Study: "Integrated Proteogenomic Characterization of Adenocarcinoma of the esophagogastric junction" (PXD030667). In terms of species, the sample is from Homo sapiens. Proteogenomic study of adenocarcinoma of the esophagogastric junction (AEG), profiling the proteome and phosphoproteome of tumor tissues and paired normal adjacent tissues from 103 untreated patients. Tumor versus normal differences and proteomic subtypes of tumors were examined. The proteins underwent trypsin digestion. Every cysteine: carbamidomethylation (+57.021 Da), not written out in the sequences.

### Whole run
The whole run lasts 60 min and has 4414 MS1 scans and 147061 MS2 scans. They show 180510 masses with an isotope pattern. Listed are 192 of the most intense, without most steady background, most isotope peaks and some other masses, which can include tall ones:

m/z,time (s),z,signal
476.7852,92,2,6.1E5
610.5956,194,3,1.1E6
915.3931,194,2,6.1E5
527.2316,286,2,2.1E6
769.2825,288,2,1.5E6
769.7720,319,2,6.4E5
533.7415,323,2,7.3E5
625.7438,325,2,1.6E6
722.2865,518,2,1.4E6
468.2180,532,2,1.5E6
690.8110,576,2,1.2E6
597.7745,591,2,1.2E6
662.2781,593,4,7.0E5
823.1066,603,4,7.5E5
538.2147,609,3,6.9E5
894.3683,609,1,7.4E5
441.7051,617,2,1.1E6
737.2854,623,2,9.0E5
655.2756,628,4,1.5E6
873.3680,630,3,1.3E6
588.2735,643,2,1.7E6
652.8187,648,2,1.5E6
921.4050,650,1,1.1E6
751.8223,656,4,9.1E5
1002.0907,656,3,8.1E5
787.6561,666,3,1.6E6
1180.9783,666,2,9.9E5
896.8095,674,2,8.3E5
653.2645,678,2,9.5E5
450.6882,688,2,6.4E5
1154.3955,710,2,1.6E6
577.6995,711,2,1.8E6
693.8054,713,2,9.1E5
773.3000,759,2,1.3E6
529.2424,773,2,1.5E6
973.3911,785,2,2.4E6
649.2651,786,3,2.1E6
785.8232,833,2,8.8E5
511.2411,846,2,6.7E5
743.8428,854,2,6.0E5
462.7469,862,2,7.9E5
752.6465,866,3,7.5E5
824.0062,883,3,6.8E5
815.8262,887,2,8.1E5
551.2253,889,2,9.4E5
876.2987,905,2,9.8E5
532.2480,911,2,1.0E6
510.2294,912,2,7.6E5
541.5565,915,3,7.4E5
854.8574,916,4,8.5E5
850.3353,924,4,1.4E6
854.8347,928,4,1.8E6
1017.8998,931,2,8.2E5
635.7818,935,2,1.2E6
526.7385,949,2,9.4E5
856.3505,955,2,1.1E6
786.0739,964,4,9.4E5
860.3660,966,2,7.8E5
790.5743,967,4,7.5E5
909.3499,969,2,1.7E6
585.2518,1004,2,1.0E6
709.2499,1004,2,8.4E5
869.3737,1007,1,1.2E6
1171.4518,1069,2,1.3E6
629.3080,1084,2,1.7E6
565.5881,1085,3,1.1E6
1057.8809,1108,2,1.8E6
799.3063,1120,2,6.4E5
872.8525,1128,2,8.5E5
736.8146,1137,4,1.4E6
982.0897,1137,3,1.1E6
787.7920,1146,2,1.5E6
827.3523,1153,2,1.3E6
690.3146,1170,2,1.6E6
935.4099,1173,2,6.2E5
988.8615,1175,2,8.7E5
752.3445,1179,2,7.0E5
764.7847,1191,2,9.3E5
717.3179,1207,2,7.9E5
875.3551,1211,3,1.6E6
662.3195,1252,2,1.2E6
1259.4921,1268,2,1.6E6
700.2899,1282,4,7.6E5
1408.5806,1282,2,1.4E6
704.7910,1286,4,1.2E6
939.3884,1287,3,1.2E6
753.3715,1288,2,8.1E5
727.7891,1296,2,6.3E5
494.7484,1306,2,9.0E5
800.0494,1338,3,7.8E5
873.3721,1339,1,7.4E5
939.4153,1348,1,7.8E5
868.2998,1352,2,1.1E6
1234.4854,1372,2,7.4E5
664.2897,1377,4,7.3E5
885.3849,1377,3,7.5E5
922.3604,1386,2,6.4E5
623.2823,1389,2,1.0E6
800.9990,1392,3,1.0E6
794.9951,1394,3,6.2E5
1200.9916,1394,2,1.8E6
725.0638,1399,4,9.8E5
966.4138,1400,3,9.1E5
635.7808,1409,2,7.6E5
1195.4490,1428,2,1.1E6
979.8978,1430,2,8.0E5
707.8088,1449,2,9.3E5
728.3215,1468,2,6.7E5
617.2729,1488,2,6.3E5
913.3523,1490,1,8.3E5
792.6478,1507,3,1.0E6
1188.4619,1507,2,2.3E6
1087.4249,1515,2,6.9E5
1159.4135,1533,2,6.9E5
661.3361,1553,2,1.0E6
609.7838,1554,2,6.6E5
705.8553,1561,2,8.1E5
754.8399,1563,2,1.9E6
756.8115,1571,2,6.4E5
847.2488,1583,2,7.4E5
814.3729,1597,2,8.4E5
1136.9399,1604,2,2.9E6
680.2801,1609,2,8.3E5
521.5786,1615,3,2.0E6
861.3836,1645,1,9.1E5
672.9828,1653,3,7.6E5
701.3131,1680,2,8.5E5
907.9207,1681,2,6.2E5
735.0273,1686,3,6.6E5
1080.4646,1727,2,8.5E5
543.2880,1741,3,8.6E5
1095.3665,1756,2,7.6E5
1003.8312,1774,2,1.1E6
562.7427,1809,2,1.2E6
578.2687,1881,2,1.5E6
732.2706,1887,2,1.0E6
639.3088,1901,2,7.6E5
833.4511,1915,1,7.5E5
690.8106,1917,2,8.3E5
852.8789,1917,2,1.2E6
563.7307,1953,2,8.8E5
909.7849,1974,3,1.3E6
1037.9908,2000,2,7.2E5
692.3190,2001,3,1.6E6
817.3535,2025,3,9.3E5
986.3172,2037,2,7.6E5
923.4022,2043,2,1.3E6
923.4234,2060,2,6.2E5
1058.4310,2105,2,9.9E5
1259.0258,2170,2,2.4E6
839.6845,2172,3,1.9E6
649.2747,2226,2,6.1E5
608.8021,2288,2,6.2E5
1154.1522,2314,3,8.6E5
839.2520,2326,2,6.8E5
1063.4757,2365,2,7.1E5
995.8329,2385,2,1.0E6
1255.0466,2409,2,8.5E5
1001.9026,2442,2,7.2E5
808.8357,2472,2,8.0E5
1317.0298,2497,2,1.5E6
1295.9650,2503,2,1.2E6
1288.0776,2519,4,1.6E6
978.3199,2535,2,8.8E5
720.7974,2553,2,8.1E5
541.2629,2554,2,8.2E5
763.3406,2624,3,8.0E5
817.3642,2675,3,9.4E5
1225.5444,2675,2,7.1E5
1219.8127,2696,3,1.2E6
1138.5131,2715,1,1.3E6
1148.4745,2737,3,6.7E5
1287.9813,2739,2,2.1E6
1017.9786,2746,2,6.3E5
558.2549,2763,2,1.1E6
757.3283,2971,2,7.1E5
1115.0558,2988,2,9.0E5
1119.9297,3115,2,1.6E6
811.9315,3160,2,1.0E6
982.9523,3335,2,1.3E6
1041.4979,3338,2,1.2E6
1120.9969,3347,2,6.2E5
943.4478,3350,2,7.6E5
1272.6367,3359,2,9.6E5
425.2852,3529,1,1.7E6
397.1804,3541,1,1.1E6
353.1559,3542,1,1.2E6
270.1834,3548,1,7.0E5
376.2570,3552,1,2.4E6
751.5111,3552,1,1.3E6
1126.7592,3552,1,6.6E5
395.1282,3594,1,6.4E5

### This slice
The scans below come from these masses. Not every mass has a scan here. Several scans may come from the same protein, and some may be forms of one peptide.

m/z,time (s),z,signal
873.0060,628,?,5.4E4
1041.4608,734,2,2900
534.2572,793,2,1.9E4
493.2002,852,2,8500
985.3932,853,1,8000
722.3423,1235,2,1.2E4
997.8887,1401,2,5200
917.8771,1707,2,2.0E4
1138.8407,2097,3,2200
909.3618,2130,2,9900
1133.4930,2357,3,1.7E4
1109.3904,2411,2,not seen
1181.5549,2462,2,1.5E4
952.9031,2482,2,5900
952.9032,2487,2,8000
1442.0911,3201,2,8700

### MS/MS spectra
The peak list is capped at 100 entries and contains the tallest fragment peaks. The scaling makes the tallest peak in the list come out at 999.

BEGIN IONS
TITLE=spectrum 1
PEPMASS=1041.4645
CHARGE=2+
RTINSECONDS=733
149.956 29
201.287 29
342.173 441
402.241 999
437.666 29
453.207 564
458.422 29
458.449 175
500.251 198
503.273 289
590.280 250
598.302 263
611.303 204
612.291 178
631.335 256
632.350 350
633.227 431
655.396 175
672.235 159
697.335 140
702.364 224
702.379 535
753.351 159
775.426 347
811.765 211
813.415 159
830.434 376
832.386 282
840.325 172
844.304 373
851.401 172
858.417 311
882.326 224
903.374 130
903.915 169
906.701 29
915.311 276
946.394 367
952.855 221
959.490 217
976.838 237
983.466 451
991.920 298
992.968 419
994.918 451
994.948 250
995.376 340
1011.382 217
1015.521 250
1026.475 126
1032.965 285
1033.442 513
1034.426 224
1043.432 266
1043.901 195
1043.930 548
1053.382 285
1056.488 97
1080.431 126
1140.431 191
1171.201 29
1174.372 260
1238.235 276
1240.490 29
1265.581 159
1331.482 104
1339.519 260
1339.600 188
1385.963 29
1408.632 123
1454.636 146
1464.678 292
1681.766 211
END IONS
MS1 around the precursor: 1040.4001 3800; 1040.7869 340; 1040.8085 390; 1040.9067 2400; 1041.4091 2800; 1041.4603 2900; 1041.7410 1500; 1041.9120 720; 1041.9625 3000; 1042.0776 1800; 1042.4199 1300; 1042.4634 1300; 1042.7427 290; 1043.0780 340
Sequence: AAQQAASS[Phospho]SGQGQQAQTPTGK
How sure: weak
Close rivals: AAQQAASSS[Phospho]GQGQQAQTPTGK - very weak; AAQQAAS[Phospho]SSGQGQQAQTPTGK - very weak
These differ only in where the modification sits.
Protein: Casein kinase I isoform alpha (CSNK1A1, P48729)
Labelled peaks, taking the likeliest candidate:
| m/z | ion |
|---|---|
| 402.241 | y(4) |
| 503.273 | y(5) |
| 631.335 | y(6) |
| 702.379 | y(7) |
| 830.434 | y(8) |
| 1015.521 | y(10) |
| 1454.636 | y(14) |
| 882.326 | b(9) |
| 813.415 | y(8)-NH3 |
| 453.207 | b(5)-NH3 |
| 697.335 | b(8)-H3PO4 |
| 1026.475 | b(12)-H3PO4 |
| 1032.965 | precursor-NH3++ |

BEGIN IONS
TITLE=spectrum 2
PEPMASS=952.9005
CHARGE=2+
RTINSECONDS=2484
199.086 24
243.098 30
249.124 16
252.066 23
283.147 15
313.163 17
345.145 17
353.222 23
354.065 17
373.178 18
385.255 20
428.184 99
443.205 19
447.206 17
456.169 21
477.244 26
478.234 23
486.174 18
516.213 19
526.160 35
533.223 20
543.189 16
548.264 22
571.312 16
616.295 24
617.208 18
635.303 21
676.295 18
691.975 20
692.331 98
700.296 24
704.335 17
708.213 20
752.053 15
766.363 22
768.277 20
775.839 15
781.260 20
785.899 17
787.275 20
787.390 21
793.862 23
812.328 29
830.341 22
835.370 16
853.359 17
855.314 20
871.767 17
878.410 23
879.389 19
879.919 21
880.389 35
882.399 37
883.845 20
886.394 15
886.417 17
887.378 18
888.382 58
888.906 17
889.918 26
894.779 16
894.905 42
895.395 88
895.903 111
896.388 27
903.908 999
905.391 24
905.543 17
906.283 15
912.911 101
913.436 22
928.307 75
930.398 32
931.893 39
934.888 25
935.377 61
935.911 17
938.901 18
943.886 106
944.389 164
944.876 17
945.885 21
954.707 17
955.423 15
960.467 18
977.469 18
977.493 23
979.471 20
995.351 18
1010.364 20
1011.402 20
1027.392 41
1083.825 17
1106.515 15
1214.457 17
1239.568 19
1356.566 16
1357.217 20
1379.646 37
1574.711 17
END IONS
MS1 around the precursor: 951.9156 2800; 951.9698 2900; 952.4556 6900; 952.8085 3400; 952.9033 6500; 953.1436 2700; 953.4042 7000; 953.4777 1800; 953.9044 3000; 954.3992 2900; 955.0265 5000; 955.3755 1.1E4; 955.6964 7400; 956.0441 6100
Sequence: RSS[Phospho]DSWEVWGSASTNR
How sure: weak
Close rivals: RS[Phospho]SDSWEVWGSASTNR - weak
These differ only in where the modification sits.
Protein: ADP-ribosylation factor GTPase-activating protein 1 (ARFGAP1, Q8N6T3)
Labelled peaks, taking the likeliest candidate:
| m/z | ion |
|---|---|
| 477.244 | y(4) |
| 635.303 | y(6) |
| 692.331 | y(7) |
| 878.410 | y(8) |
| 977.469 | y(9) |
| 1106.515 | y(10) |
| 1379.646 | y(12) |
| 526.160 | b(4) |
| 928.307 | b(7) |
| 1027.392 | b(8) |
| 373.178 | y(3)-NH3 |
| 960.467 | y(9)-NH3 |
| 313.163 | b(3)-H3PO4 |
| 428.184 | b(4)-H3PO4 |
| 781.260 | b(6)-H2O |
| 830.341 | b(7)-H3PO4 |
| 1010.364 | b(8)-NH3 |
| 903.908 | precursor-H3PO4++ |
| 943.886 | precursor-H2O++ |
| 944.389 | precursor-NH3++ |

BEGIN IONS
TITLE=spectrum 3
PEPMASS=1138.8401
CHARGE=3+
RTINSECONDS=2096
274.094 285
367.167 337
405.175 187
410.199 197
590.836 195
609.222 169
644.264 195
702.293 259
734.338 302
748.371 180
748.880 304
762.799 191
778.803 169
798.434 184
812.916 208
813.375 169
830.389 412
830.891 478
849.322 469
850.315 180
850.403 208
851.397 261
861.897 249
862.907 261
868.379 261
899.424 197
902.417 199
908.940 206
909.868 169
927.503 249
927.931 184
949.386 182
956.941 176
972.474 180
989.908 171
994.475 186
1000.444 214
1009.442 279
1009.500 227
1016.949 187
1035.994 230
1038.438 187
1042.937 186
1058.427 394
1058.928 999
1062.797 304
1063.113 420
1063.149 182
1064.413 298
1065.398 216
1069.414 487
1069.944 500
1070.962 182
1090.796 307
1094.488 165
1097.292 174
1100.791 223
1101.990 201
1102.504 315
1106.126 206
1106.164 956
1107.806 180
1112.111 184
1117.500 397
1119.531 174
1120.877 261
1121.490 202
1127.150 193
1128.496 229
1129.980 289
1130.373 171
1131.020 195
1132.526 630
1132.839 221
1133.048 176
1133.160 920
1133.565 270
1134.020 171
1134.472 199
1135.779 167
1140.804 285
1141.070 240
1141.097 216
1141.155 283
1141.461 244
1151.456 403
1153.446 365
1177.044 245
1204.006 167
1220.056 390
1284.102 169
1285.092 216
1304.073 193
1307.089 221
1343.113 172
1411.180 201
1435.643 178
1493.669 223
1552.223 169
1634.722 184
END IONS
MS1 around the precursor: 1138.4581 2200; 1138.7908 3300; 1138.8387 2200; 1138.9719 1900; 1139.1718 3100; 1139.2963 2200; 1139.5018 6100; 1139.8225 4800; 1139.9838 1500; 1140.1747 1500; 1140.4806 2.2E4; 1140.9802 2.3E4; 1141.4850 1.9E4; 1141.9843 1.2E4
Sequence: T[Phospho]QHSSLDQSSPPQSGVSTSYNHPVLGM[Oxidation]YDAK
How sure: very weak
Close rivals: TQHS[Phospho]SLDQSSPPQSGVSTSYNHPVLGM[Oxidation]YDAK - very weak; TQHSS[Phospho]LDQSSPPQSGVSTSYNHPVLGM[Oxidation]YDAK - very weak
These differ only in where the modification sits.
Protein: Histone deacetylase 4 (HDAC4, P56524)
Labelled peaks, taking the likeliest candidate:
| m/z | ion |
|---|---|
| 813.375 | y(7) |
| 1009.500 | y(9) |
| 899.424 | y(16)++ |
| 927.931 | y(17)++ |
| 1132.526 | y(21)++ |
| 849.322 | b(7) |
| 1064.413 | b(9) |
| 1151.456 | b(10) |
| 1634.722 | b(30)++ |
| 1493.669 | y(13)-NH3 |
| 1106.164 | precursor-H3PO4+++ |
| 1117.500 | precursor-CH4SO+++ |
| 1132.839 | precursor-H2O+++ |
| 1133.160 | precursor-NH3+++ |

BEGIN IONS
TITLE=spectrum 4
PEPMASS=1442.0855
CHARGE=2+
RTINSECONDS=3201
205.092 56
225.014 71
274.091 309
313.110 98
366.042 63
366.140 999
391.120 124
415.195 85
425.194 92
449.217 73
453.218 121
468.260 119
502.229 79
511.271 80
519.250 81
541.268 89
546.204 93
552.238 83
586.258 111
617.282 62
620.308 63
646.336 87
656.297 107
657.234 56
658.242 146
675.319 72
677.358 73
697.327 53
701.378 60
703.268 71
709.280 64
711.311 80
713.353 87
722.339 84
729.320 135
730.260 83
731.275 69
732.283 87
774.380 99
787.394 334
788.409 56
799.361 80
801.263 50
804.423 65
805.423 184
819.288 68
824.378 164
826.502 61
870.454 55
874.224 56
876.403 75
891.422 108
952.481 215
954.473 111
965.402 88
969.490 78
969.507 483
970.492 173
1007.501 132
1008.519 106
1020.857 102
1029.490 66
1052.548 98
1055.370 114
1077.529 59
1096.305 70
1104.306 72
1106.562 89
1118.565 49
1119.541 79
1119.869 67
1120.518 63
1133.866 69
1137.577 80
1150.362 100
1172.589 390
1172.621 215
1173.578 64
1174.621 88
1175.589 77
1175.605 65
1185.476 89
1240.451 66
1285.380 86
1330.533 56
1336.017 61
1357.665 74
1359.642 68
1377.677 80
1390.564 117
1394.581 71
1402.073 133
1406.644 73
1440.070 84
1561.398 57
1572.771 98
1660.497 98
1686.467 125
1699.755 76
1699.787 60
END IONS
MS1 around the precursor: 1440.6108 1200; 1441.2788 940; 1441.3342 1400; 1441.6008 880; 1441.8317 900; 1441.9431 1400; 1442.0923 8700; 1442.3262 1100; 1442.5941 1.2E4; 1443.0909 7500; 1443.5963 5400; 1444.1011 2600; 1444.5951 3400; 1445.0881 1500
Sequence: unknown

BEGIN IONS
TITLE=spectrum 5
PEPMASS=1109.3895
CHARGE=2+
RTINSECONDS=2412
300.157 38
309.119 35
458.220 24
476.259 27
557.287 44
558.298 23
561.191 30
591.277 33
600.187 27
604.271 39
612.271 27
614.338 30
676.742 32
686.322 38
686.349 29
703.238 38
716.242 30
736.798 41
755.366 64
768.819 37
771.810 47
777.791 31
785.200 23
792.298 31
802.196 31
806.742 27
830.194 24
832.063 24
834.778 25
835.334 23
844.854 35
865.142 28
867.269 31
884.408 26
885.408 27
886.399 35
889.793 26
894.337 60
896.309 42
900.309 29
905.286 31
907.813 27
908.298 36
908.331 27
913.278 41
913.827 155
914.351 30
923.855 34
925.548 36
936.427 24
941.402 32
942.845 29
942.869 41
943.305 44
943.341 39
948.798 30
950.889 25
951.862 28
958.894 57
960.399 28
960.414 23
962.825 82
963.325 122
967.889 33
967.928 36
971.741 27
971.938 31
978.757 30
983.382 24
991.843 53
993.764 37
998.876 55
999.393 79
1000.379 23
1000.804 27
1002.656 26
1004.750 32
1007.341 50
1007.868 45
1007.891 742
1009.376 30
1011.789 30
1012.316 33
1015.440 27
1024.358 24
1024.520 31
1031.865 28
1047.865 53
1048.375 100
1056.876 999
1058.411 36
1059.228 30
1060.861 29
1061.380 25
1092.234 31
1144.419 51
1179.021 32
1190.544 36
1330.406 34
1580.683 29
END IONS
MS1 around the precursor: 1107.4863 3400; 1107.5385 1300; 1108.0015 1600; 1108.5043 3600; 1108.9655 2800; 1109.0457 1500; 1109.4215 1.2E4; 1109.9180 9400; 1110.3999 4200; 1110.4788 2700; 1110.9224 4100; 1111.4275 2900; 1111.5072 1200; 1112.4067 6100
Sequence: unknown

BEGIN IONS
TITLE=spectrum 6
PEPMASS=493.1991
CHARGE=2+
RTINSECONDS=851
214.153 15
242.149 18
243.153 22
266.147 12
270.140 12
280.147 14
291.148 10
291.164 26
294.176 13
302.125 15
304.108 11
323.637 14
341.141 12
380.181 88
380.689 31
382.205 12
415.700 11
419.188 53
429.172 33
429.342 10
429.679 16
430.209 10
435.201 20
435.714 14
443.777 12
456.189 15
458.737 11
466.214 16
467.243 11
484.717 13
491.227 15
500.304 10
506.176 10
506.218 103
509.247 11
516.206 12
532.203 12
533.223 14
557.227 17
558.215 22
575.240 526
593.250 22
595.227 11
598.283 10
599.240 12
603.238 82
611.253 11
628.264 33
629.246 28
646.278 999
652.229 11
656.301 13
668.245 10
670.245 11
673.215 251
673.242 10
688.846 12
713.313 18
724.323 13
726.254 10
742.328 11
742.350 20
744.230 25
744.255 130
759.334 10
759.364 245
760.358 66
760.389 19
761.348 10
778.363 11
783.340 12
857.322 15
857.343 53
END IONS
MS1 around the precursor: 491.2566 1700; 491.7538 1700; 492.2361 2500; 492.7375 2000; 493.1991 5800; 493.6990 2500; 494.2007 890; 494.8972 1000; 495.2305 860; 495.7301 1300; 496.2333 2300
Sequence: GALAS[Phospho]SEDR
How sure: very strong
Close rivals: none
Protein: Tapasin-related protein (TAPBPL, Q9BX59)
Labelled peaks:
| m/z | ion |
|---|---|
| 419.188 | y(3) |
| 506.218 | y(4) |
| 673.215 | y(5) |
| 744.255 | y(6) |
| 857.343 | y(7) |
| 429.172 | y(7)++ |
| 242.149 | b(3) |
| 575.240 | y(5)-H3PO4 |
| 646.278 | y(6)-H3PO4 |
| 323.637 | y(6)-H3PO4++ |
| 759.364 | y(7)-H3PO4 |
| 380.181 | y(7)-H3PO4++ |
| 415.700 | y(8)-H3PO4++ |
| 382.205 | b(5)-H3PO4 |
| 598.283 | b(7)-H3PO4 |
| 713.313 | b(8)-H3PO4 |
| 214.153 | a(3) |

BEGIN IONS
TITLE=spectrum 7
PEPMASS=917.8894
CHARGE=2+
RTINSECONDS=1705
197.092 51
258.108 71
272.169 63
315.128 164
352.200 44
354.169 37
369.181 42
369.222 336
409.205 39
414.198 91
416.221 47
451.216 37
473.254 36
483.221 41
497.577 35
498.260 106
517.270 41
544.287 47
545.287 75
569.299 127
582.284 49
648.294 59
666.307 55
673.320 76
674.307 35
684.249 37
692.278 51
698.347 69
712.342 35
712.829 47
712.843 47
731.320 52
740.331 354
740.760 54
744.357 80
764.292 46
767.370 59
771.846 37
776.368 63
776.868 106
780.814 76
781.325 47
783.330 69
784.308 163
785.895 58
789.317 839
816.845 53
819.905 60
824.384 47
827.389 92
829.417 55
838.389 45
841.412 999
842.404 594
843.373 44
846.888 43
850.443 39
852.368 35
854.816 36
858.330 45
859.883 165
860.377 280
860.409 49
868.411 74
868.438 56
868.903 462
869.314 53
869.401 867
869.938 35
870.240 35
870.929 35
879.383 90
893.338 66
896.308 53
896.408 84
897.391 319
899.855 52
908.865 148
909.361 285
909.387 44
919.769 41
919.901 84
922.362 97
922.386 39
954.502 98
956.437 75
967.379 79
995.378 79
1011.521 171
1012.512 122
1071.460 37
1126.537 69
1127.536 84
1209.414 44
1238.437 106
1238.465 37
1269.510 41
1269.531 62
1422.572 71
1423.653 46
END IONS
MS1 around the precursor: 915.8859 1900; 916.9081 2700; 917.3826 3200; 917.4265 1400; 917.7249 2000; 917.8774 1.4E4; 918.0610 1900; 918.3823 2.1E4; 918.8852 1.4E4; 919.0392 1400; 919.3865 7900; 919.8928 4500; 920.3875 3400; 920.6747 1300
Sequence: QEPIES[Phospho]DEEEAEPPR
How sure: strong
Close rivals: none
Protein: Histone deacetylase 4 (HDAC4, P56524)
Labelled peaks:
| m/z | ion |
|---|---|
| 272.169 | y(2) |
| 369.222 | y(3) |
| 498.260 | y(4) |
| 569.299 | y(5) |
| 698.347 | y(6) |
| 827.389 | y(7) |
| 414.198 | y(7)++ |
| 956.437 | y(8) |
| 1071.460 | y(9) |
| 1238.465 | y(10) |
| 684.249 | y(11)++ |
| 789.317 | y(13)++ |
| 258.108 | b(2) |
| 764.292 | b(6) |
| 352.200 | y(3)-NH3 |
| 1269.531 | y(11)-H3PO4 |
| 740.331 | y(13)-H3PO4++ |
| 780.814 | y(13)-NH3++ |
| 451.216 | b(4)-NH3 |
| 666.307 | b(6)-H3PO4 |
| 781.325 | b(7)-H3PO4 |
| 908.865 | precursor-H2O++ |
| 909.361 | precursor-NH3++ |

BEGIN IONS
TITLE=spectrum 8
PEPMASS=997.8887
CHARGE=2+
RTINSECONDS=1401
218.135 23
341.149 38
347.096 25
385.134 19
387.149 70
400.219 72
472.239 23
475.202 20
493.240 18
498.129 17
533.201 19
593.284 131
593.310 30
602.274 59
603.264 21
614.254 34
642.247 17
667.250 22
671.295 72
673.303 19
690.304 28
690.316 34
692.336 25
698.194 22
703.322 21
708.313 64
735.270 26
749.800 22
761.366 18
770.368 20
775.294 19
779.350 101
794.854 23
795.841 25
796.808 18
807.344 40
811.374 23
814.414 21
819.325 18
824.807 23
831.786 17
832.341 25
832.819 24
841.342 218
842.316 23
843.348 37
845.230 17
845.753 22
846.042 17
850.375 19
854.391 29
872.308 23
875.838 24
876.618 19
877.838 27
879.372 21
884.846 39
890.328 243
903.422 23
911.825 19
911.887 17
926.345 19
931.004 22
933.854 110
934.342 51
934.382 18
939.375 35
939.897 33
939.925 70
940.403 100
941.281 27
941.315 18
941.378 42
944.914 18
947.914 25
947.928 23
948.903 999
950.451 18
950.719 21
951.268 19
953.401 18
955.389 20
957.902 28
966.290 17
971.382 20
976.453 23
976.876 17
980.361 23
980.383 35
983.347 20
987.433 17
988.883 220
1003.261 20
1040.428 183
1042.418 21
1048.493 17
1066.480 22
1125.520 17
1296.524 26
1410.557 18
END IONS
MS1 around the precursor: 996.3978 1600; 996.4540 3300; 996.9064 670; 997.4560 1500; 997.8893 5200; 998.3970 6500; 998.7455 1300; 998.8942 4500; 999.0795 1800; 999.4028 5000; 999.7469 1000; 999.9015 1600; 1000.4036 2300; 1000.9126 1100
Sequence: KSPSSDS[Phospho]WTCADTSTER
How sure: very strong
Close rivals: none
Protein: ADP-ribosylation factor GTPase-activating protein 1 (ARFGAP1, Q8N6T3)
Labelled peaks:
| m/z | ion |
|---|---|
| 593.284 | y(5) |
| 708.313 | y(6) |
| 779.350 | y(7) |
| 939.375 | y(8) |
| 1040.428 | y(9) |
| 890.328 | y(15)++ |
| 933.854 | y(16)++ |
| 400.219 | b(4) |
| 602.274 | b(6) |
| 690.304 | y(6)-H2O |
| 1410.557 | y(12)-H3PO4 |
| 841.342 | y(15)-H3PO4++ |
| 884.846 | y(16)-H3PO4++ |
| 671.295 | b(7)-H3PO4 |
| 948.903 | precursor-H3PO4++ |
| 988.883 | precursor-H2O++ |
| 387.149 | int PSSD |

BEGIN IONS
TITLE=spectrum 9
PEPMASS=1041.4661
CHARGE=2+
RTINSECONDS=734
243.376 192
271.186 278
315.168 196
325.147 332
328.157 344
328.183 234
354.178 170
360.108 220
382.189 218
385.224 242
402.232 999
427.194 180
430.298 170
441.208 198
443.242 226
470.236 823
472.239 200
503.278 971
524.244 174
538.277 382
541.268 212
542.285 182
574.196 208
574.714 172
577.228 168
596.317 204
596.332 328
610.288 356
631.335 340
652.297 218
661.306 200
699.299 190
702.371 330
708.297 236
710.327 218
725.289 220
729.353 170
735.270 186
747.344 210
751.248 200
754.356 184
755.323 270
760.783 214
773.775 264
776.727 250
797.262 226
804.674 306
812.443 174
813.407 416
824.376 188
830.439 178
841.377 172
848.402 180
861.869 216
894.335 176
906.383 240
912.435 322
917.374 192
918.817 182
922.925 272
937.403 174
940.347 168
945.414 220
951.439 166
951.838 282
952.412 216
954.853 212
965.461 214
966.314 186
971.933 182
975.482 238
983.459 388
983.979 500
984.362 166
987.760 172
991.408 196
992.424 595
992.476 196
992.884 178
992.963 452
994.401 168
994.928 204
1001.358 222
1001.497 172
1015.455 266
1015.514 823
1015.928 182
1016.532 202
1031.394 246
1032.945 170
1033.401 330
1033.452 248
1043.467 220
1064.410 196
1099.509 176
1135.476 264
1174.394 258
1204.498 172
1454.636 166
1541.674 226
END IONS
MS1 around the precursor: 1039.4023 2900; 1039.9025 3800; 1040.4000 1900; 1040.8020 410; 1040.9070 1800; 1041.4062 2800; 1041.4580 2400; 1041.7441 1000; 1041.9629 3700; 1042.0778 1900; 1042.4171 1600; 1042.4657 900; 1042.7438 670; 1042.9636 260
Sequence: AAQQAASSS[Phospho]GQGQQAQTPTGK
How sure: moderate
Close rivals: AAQQAASS[Phospho]SGQGQQAQTPTGK - very weak; AAQQAAS[Phospho]SSGQGQQAQTPTGK - very weak
These differ only in where the modification sits.
Protein: Casein kinase I isoform alpha (CSNK1A1, P48729)
Labelled peaks, taking the likeliest candidate:
| m/z | ion |
|---|---|
| 402.232 | y(4) |
| 503.278 | y(5) |
| 631.335 | y(6) |
| 702.371 | y(7) |
| 830.439 | y(8) |
| 1015.514 | y(10) |
| 1454.636 | y(14) |
| 1541.674 | y(15) |
| 906.383 | y(18)++ |
| 470.236 | b(5) |
| 541.268 | b(6) |
| 813.407 | y(8)-NH3 |
| 524.244 | b(6)-NH3 |
| 610.288 | b(7)-H2O |
| 841.377 | b(10)-H3PO4 |
| 992.476 | precursor-H3PO4++ |
| 1032.945 | precursor-NH3++ |
| 328.157 | int AQQ |
| 1033.452 | precursor-NH3++ iso1 |

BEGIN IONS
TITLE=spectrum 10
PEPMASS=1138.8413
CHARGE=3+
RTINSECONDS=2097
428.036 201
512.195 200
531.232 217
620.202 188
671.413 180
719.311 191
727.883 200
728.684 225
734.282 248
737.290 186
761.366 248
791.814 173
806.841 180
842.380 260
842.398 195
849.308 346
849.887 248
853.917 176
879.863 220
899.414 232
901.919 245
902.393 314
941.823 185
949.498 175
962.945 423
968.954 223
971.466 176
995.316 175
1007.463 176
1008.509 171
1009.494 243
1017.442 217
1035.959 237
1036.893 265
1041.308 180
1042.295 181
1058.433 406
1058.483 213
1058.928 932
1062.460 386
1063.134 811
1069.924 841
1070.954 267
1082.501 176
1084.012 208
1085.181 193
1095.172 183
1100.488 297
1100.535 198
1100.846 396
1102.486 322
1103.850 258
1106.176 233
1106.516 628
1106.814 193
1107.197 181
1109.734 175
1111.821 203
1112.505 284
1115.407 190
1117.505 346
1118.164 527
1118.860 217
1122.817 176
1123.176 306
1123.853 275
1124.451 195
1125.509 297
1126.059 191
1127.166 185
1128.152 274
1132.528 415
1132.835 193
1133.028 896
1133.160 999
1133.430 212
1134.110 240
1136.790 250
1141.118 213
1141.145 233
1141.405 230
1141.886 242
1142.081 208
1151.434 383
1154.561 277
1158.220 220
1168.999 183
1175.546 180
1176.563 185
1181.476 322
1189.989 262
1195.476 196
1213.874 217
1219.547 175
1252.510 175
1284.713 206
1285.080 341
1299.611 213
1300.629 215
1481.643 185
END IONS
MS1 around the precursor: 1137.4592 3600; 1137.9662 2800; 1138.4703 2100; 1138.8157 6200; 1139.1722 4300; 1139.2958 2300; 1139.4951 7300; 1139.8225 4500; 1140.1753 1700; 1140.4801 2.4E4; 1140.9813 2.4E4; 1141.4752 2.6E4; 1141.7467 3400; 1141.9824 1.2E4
Sequence: TQHS[Phospho]SLDQSSPPQSGVSTSYNHPVLGM[Oxidation]YDAK
How sure: weak
Close rivals: T[Phospho]QHSSLDQSSPPQSGVSTSYNHPVLGM[Oxidation]YDAK - very weak; TQHSS[Phospho]LDQSSPPQSGVSTSYNHPVLGM[Oxidation]YDAK - very weak
These differ only in where the modification sits.
Protein: Histone deacetylase 4 (HDAC4, P56524)
Labelled peaks, taking the likeliest candidate:
| m/z | ion |
|---|---|
| 1009.494 | y(9) |
| 849.887 | y(15)++ |
| 899.414 | y(16)++ |
| 971.466 | y(18)++ |
| 1084.012 | y(20)++ |
| 1132.528 | y(21)++ |
| 1219.547 | y(23)++ |
| 1062.460 | y(29)+++ |
| 734.282 | b(6) |
| 849.308 | b(7) |
| 1151.434 | b(10) |
| 737.290 | b(13)++ |
| 902.393 | b(17)++ |
| 962.945 | y(18)-NH3++ |
| 1100.535 | y(21)-CH4SO++ |
| 1133.430 | b(10)-H2O |
| 1106.176 | precursor-H3PO4+++ |
| 1132.835 | precursor-H2O+++ |
| 1133.160 | precursor-NH3+++ |
| 1106.516 | precursor-H3PO4+++ iso1 |
| 1133.028 | y(21)++ iso1 |

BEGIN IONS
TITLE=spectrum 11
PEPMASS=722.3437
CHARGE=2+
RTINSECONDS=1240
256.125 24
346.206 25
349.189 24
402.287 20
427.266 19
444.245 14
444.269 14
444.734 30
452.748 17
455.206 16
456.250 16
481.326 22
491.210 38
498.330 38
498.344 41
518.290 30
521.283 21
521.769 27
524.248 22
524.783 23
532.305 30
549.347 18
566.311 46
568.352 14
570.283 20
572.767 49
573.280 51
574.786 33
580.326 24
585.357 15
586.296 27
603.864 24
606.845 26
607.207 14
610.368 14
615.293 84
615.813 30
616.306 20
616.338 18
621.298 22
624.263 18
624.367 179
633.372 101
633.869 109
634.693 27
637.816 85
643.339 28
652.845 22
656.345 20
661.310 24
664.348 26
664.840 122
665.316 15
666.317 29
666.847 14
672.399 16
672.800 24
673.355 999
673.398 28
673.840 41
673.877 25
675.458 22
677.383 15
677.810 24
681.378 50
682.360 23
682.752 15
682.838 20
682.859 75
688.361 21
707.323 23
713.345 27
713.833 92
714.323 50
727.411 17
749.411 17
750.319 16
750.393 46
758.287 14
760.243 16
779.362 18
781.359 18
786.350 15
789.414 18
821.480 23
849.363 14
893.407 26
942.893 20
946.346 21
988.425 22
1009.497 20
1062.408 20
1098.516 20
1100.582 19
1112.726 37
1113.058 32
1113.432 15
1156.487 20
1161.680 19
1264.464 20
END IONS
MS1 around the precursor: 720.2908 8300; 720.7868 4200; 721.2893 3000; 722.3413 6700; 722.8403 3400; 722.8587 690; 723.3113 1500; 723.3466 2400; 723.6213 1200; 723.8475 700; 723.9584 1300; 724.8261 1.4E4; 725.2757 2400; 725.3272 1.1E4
Sequence: VAERRS[Phospho]S[Phospho]PLLR
How sure: very strong
Close rivals: none
Protein: Histone deacetylase 4 (HDAC4, P56524) (or a close relative)
Labelled peaks:
| m/z | ion |
|---|---|
| 498.344 | y(4) |
| 988.425 | y(7) |
| 572.767 | y(8)++ |
| 672.800 | y(10)++ |
| 456.250 | b(4) |
| 779.362 | b(6) |
| 946.346 | b(7) |
| 1156.487 | b(9) |
| 681.378 | b(6)-H3PO4 |
| 586.296 | b(10)-H3PO4++ |
| 673.355 | precursor-H3PO4++ |
| 713.345 | precursor-H2O++ |
| 713.833 | precursor-NH3++ |

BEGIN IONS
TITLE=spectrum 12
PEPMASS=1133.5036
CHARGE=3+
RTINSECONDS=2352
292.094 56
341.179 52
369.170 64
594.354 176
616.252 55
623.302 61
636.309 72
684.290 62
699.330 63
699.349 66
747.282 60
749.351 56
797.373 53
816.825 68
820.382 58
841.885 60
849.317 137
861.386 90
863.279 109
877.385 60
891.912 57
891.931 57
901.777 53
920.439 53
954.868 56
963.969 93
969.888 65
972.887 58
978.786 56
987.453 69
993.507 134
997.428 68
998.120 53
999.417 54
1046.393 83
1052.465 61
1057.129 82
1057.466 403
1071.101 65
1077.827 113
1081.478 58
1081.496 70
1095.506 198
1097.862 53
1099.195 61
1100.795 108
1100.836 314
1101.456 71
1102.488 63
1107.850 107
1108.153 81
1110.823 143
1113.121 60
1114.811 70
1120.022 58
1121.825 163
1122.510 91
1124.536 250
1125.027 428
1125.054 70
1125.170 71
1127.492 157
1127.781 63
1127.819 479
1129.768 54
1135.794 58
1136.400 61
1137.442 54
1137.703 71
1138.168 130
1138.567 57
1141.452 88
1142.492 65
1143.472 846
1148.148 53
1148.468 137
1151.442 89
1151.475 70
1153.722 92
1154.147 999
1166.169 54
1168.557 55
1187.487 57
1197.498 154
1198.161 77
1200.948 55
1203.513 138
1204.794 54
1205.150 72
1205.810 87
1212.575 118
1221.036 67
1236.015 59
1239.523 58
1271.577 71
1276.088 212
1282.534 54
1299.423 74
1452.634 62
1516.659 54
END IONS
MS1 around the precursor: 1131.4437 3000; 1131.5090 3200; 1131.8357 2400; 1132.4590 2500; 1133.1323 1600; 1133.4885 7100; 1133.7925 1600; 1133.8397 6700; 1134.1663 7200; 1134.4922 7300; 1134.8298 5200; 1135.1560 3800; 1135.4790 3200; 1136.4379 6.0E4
Sequence: T[Phospho]QHSSLDQSSPPQSGVSTSYNHPVLGMYDAK
How sure: very weak
Close rivals: TQHS[Phospho]SLDQSSPPQSGVSTSYNHPVLGMYDAK - very weak; TQHSS[Phospho]LDQSSPPQSGVSTSYNHPVLGMYDAK - very weak
These differ only in where the modification sits.
Protein: Histone deacetylase 4 (HDAC4, P56524), if the peptide is right
Labelled peaks, taking the likeliest candidate:
| m/z | ion |
|---|---|
| 684.290 | y(6) |
| 797.373 | y(7) |
| 993.507 | y(9) |
| 841.885 | y(15)++ |
| 1124.536 | y(21)++ |
| 849.317 | b(7) |
| 1151.442 | b(10) |
| 1203.513 | b(22)++ |
| 636.309 | b(6)-H3PO4 |
| 1046.393 | b(9)-H2O |
| 1100.836 | precursor-H3PO4+++ |
| 1127.492 | precursor-H2O+++ |
| 1127.819 | precursor-NH3+++ |
| 1125.027 | y(21)++ iso1 |

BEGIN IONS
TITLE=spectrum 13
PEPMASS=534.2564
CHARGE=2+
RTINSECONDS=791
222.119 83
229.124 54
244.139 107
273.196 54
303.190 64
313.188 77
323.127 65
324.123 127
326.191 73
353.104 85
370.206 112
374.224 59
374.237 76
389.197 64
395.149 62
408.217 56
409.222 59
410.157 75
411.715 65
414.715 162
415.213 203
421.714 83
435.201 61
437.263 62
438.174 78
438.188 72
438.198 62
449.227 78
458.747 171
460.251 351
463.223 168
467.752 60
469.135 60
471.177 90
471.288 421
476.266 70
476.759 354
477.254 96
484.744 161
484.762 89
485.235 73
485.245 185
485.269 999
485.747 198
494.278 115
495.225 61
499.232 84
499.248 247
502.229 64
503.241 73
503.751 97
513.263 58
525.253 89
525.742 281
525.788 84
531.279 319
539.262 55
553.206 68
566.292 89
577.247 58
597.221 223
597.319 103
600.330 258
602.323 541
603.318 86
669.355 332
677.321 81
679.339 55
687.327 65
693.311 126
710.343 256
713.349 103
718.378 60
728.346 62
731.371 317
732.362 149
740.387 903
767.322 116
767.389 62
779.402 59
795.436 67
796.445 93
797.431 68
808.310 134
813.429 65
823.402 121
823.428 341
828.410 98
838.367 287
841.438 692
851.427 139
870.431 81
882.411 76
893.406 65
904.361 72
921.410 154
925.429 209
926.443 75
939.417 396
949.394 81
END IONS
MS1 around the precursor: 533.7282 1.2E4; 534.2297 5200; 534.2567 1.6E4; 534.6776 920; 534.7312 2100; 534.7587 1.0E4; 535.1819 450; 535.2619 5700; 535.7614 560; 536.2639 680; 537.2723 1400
Sequence: KTAS[Phospho]EPNLK
How sure: very strong
Close rivals: none
Protein: Histone deacetylase 4 (HDAC4, P56524) (or a close relative)
Labelled peaks:
| m/z | ion |
|---|---|
| 374.237 | y(3) |
| 471.288 | y(4) |
| 600.330 | y(5) |
| 767.322 | y(6) |
| 838.367 | y(7) |
| 939.417 | y(8) |
| 597.221 | b(5) |
| 808.310 | b(7) |
| 921.410 | b(8) |
| 669.355 | y(6)-H3PO4 |
| 740.387 | y(7)-H3PO4 |
| 841.438 | y(8)-H3PO4 |
| 370.206 | b(4)-H3PO4 |
| 499.248 | b(5)-H3PO4 |
| 710.343 | b(7)-H3PO4 |
| 823.428 | b(8)-H3PO4 |
| 904.361 | b(8)-NH3 |
| 273.196 | a(3) |
| 893.406 | a(8) |
| 485.269 | precursor-H3PO4++ |
| 525.253 | precursor-H2O++ |
| 525.742 | precursor-NH3++ |

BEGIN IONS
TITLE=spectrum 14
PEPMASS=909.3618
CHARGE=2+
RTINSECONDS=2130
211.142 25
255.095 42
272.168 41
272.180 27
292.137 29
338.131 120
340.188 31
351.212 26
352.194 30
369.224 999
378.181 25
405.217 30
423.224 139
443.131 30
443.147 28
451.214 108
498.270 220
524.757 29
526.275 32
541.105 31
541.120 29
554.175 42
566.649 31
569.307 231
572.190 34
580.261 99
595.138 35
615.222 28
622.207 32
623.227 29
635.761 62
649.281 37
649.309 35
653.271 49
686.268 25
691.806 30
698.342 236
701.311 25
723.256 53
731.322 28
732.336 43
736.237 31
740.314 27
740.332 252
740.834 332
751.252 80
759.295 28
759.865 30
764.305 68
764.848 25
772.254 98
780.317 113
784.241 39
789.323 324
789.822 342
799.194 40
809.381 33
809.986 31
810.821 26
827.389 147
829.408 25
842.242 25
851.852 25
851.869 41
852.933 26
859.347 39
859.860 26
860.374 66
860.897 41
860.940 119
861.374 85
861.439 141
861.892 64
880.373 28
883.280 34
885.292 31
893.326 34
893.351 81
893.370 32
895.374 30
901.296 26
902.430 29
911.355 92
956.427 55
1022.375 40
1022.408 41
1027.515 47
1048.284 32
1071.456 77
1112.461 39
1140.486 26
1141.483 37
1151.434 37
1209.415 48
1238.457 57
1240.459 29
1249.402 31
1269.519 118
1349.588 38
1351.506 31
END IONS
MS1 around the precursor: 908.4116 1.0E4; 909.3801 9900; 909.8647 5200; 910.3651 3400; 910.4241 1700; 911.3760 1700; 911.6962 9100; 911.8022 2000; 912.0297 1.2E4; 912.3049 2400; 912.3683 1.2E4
Compared with scan 7, the neutral mass is about 17.06 Da lighter. Shared peaks include that scan's y(4), y(5), y(6), y(7), y(8), y(9), y(10) and y(13)++.
Sequence: [Gln->pyro-Glu]-QEPIES[Phospho]DEEEAEPPR
How sure: very strong
Close rivals: none
Protein: Histone deacetylase 4 (HDAC4, P56524)
Labelled peaks:
| m/z | ion |
|---|---|
| 272.168 | y(2) |
| 369.224 | y(3) |
| 498.270 | y(4) |
| 569.307 | y(5) |
| 698.342 | y(6) |
| 827.389 | y(7) |
| 956.427 | y(8) |
| 1071.456 | y(9) |
| 1238.457 | y(10) |
| 789.323 | y(13)++ |
| 338.131 | b(3) |
| 451.214 | b(4) |
| 580.261 | b(5) |
| 1249.402 | b(10) |
| 351.212 | y(3)-H2O |
| 352.194 | y(3)-NH3 |
| 809.381 | y(7)-H2O |
| 1140.486 | y(10)-H3PO4 |
| 1269.519 | y(11)-H3PO4 |
| 691.806 | y(12)-H3PO4++ |
| 740.332 | y(13)-H3PO4++ |
| 780.317 | y(13)-H2O++ |
| 649.281 | b(6)-H3PO4 |
| 764.305 | b(7)-H3PO4 |
| 893.351 | b(8)-H3PO4 |
| 1022.408 | b(9)-H3PO4 |
| 1151.434 | b(10)-H3PO4 |
| 1351.506 | b(12)-H3PO4 |
| 423.224 | a(4) |
| 860.374 | precursor-H3PO4++ |
| 211.142 | int PI |
| 340.188 | int EPI |
| 541.120 | int ES[Phospho]DE |
| 622.207 | int PIES[Phospho]D |
| 751.252 | int PIES[Phospho]DE |
| 740.834 | y(13)-H3PO4++ iso1 |
| 789.822 | y(13)++ iso1 |

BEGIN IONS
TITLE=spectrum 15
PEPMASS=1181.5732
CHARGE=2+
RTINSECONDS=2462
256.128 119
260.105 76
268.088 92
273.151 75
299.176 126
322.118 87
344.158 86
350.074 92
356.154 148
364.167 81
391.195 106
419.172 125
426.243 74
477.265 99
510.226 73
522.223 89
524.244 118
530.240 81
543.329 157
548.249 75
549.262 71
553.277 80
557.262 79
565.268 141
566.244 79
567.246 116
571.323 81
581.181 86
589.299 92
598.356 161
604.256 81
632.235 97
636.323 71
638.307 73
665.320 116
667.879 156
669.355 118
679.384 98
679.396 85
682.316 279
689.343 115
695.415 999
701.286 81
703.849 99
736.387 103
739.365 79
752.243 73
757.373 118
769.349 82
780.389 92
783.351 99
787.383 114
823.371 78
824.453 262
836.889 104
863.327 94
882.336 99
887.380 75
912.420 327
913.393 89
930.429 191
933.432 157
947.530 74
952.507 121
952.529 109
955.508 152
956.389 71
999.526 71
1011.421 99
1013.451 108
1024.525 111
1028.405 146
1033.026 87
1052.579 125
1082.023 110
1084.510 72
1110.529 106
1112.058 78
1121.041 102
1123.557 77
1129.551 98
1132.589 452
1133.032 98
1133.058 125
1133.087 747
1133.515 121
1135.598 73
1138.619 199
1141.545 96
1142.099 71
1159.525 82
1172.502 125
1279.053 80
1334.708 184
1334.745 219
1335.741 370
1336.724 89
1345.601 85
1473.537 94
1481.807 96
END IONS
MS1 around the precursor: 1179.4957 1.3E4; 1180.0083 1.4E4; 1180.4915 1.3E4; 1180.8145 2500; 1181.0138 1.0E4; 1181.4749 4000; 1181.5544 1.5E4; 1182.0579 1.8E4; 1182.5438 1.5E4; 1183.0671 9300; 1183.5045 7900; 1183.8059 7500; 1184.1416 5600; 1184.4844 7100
Sequence: AQSS[Phospho]PASATFPVSVQEPPTKPR
How sure: weak
Close rivals: AQSSPAS[Phospho]ATFPVSVQEPPTKPR - very weak; AQS[Phospho]SPASATFPVSVQEPPTKPR - very weak; AQSSPASAT[Phospho]FPVSVQEPPTKPR - very weak
These differ only in where the modification sits.
Protein: Histone deacetylase 4 (HDAC4, P56524)
Labelled peaks, taking the likeliest candidate:
| m/z | ion |
|---|---|
| 598.356 | y(5) |
| 695.415 | y(6) |
| 824.453 | y(7) |
| 952.529 | y(8) |
| 1138.619 | y(10) |
| 1334.745 | y(12) |
| 667.879 | y(12)++ |
| 1481.807 | y(13) |
| 1082.023 | y(20)++ |
| 1028.405 | b(10) |
| 1033.026 | y(20)-H3PO4++ |
| 356.154 | b(4)-H3PO4 |
| 524.244 | b(6)-H3PO4 |
| 682.316 | b(8)-H3PO4 |
| 783.351 | b(9)-H3PO4 |
| 863.327 | b(9)-H2O |
| 930.429 | b(10)-H3PO4 |
| 1132.589 | precursor-H3PO4++ |
| 256.128 | int PAS |
| 1133.087 | precursor-H3PO4++ iso1 |

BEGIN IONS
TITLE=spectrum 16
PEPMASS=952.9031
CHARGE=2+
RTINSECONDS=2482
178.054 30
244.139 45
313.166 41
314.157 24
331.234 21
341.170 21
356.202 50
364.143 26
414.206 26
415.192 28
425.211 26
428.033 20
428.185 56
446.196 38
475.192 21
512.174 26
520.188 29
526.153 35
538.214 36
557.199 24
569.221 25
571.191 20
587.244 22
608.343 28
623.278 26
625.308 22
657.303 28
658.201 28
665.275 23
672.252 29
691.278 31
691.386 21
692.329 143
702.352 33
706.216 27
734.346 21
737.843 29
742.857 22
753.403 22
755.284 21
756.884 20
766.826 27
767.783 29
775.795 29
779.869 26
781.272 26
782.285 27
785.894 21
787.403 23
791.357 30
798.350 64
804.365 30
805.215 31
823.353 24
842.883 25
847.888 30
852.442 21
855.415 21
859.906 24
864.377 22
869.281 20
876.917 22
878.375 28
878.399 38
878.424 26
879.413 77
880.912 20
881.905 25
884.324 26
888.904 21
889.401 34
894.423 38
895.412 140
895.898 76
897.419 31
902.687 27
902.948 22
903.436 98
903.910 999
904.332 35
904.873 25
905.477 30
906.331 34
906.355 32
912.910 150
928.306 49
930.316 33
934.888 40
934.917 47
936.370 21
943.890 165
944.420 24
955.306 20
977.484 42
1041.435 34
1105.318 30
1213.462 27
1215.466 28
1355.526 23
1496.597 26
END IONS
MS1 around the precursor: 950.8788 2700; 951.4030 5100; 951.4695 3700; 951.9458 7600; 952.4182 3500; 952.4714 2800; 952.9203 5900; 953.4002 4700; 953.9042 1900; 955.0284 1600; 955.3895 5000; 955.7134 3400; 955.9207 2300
Sequence: RSS[Phospho]DSWEVWGSASTNR
How sure: weak
Close rivals: RSSDS[Phospho]WEVWGSASTNR - weak
These differ only in where the modification sits.
Protein: ADP-ribosylation factor GTPase-activating protein 1 (ARFGAP1, Q8N6T3)
Labelled peaks, taking the likeliest candidate:
| m/z | ion |
|---|---|
| 692.329 | y(7) |
| 878.399 | y(8) |
| 977.484 | y(9) |
| 244.139 | b(2) |
| 928.306 | b(7) |
| 1213.462 | b(9) |
| 313.166 | b(3)-H3PO4 |
| 428.185 | b(4)-H3PO4 |
| 781.272 | b(6)-H2O |
| 903.910 | precursor-H3PO4++ |
| 943.890 | precursor-H2O++ |

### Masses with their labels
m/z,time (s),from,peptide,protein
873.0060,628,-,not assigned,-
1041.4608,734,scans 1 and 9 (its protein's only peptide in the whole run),AAQQAASSS[Phospho]GQGQQAQTPTGK (site uncertain),CSNK1A1 (rests on one peptide)
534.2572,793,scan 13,KTAS[Phospho]EPNLK,HDAC4 (or a close relative)
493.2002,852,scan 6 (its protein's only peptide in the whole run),GALAS[Phospho]SEDR,TAPBPL (rests on one peptide)
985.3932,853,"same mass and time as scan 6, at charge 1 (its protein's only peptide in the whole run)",GALAS[Phospho]SEDR,TAPBPL (rests on one peptide)
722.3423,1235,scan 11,VAERRS[Phospho]S[Phospho]PLLR,HDAC4 (or a close relative)
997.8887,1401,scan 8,KSPSSDS[Phospho]WTCADTSTER,ARFGAP1
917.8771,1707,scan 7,QEPIES[Phospho]DEEEAEPPR,HDAC4
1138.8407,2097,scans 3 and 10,TQHS[Phospho]SLDQSSPPQSGVSTSYNHPVLGM[Oxidation]YDAK (site uncertain),HDAC4
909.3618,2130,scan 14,[Gln->pyro-Glu]-QEPIES[Phospho]DEEEAEPPR,HDAC4
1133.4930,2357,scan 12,T[Phospho]QHSSLDQSSPPQSGVSTSYNHPVLGMYDAK (only a guess),"HDAC4, if the peptide is right"
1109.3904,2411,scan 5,not assigned,-
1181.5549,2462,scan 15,AQSS[Phospho]PASATFPVSVQEPPTKPR (site uncertain),HDAC4
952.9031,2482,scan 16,RSS[Phospho]DSWEVWGSASTNR (site uncertain),ARFGAP1
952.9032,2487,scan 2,RSS[Phospho]DSWEVWGSASTNR (site uncertain),ARFGAP1
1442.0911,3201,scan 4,not assigned,-

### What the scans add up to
- Scans 2, 8 and 16: 2 peptides of ADP-ribosylation factor GTPase-activating protein 1 (ARFGAP1, Q8N6T3). These scans cover residues 342-374 of its 406 residues.
- Scans 3, 7, 10, 11, 13, 14 and 15: 5 peptides of Histone deacetylase 4 (HDAC4, P56524). These scans cover residues 206-236, 243-251, 260-270, 560-574 and 630-651 of its 1084 residues. 2 of the peptides could also come from a close relative. Scan 12 may belong here too.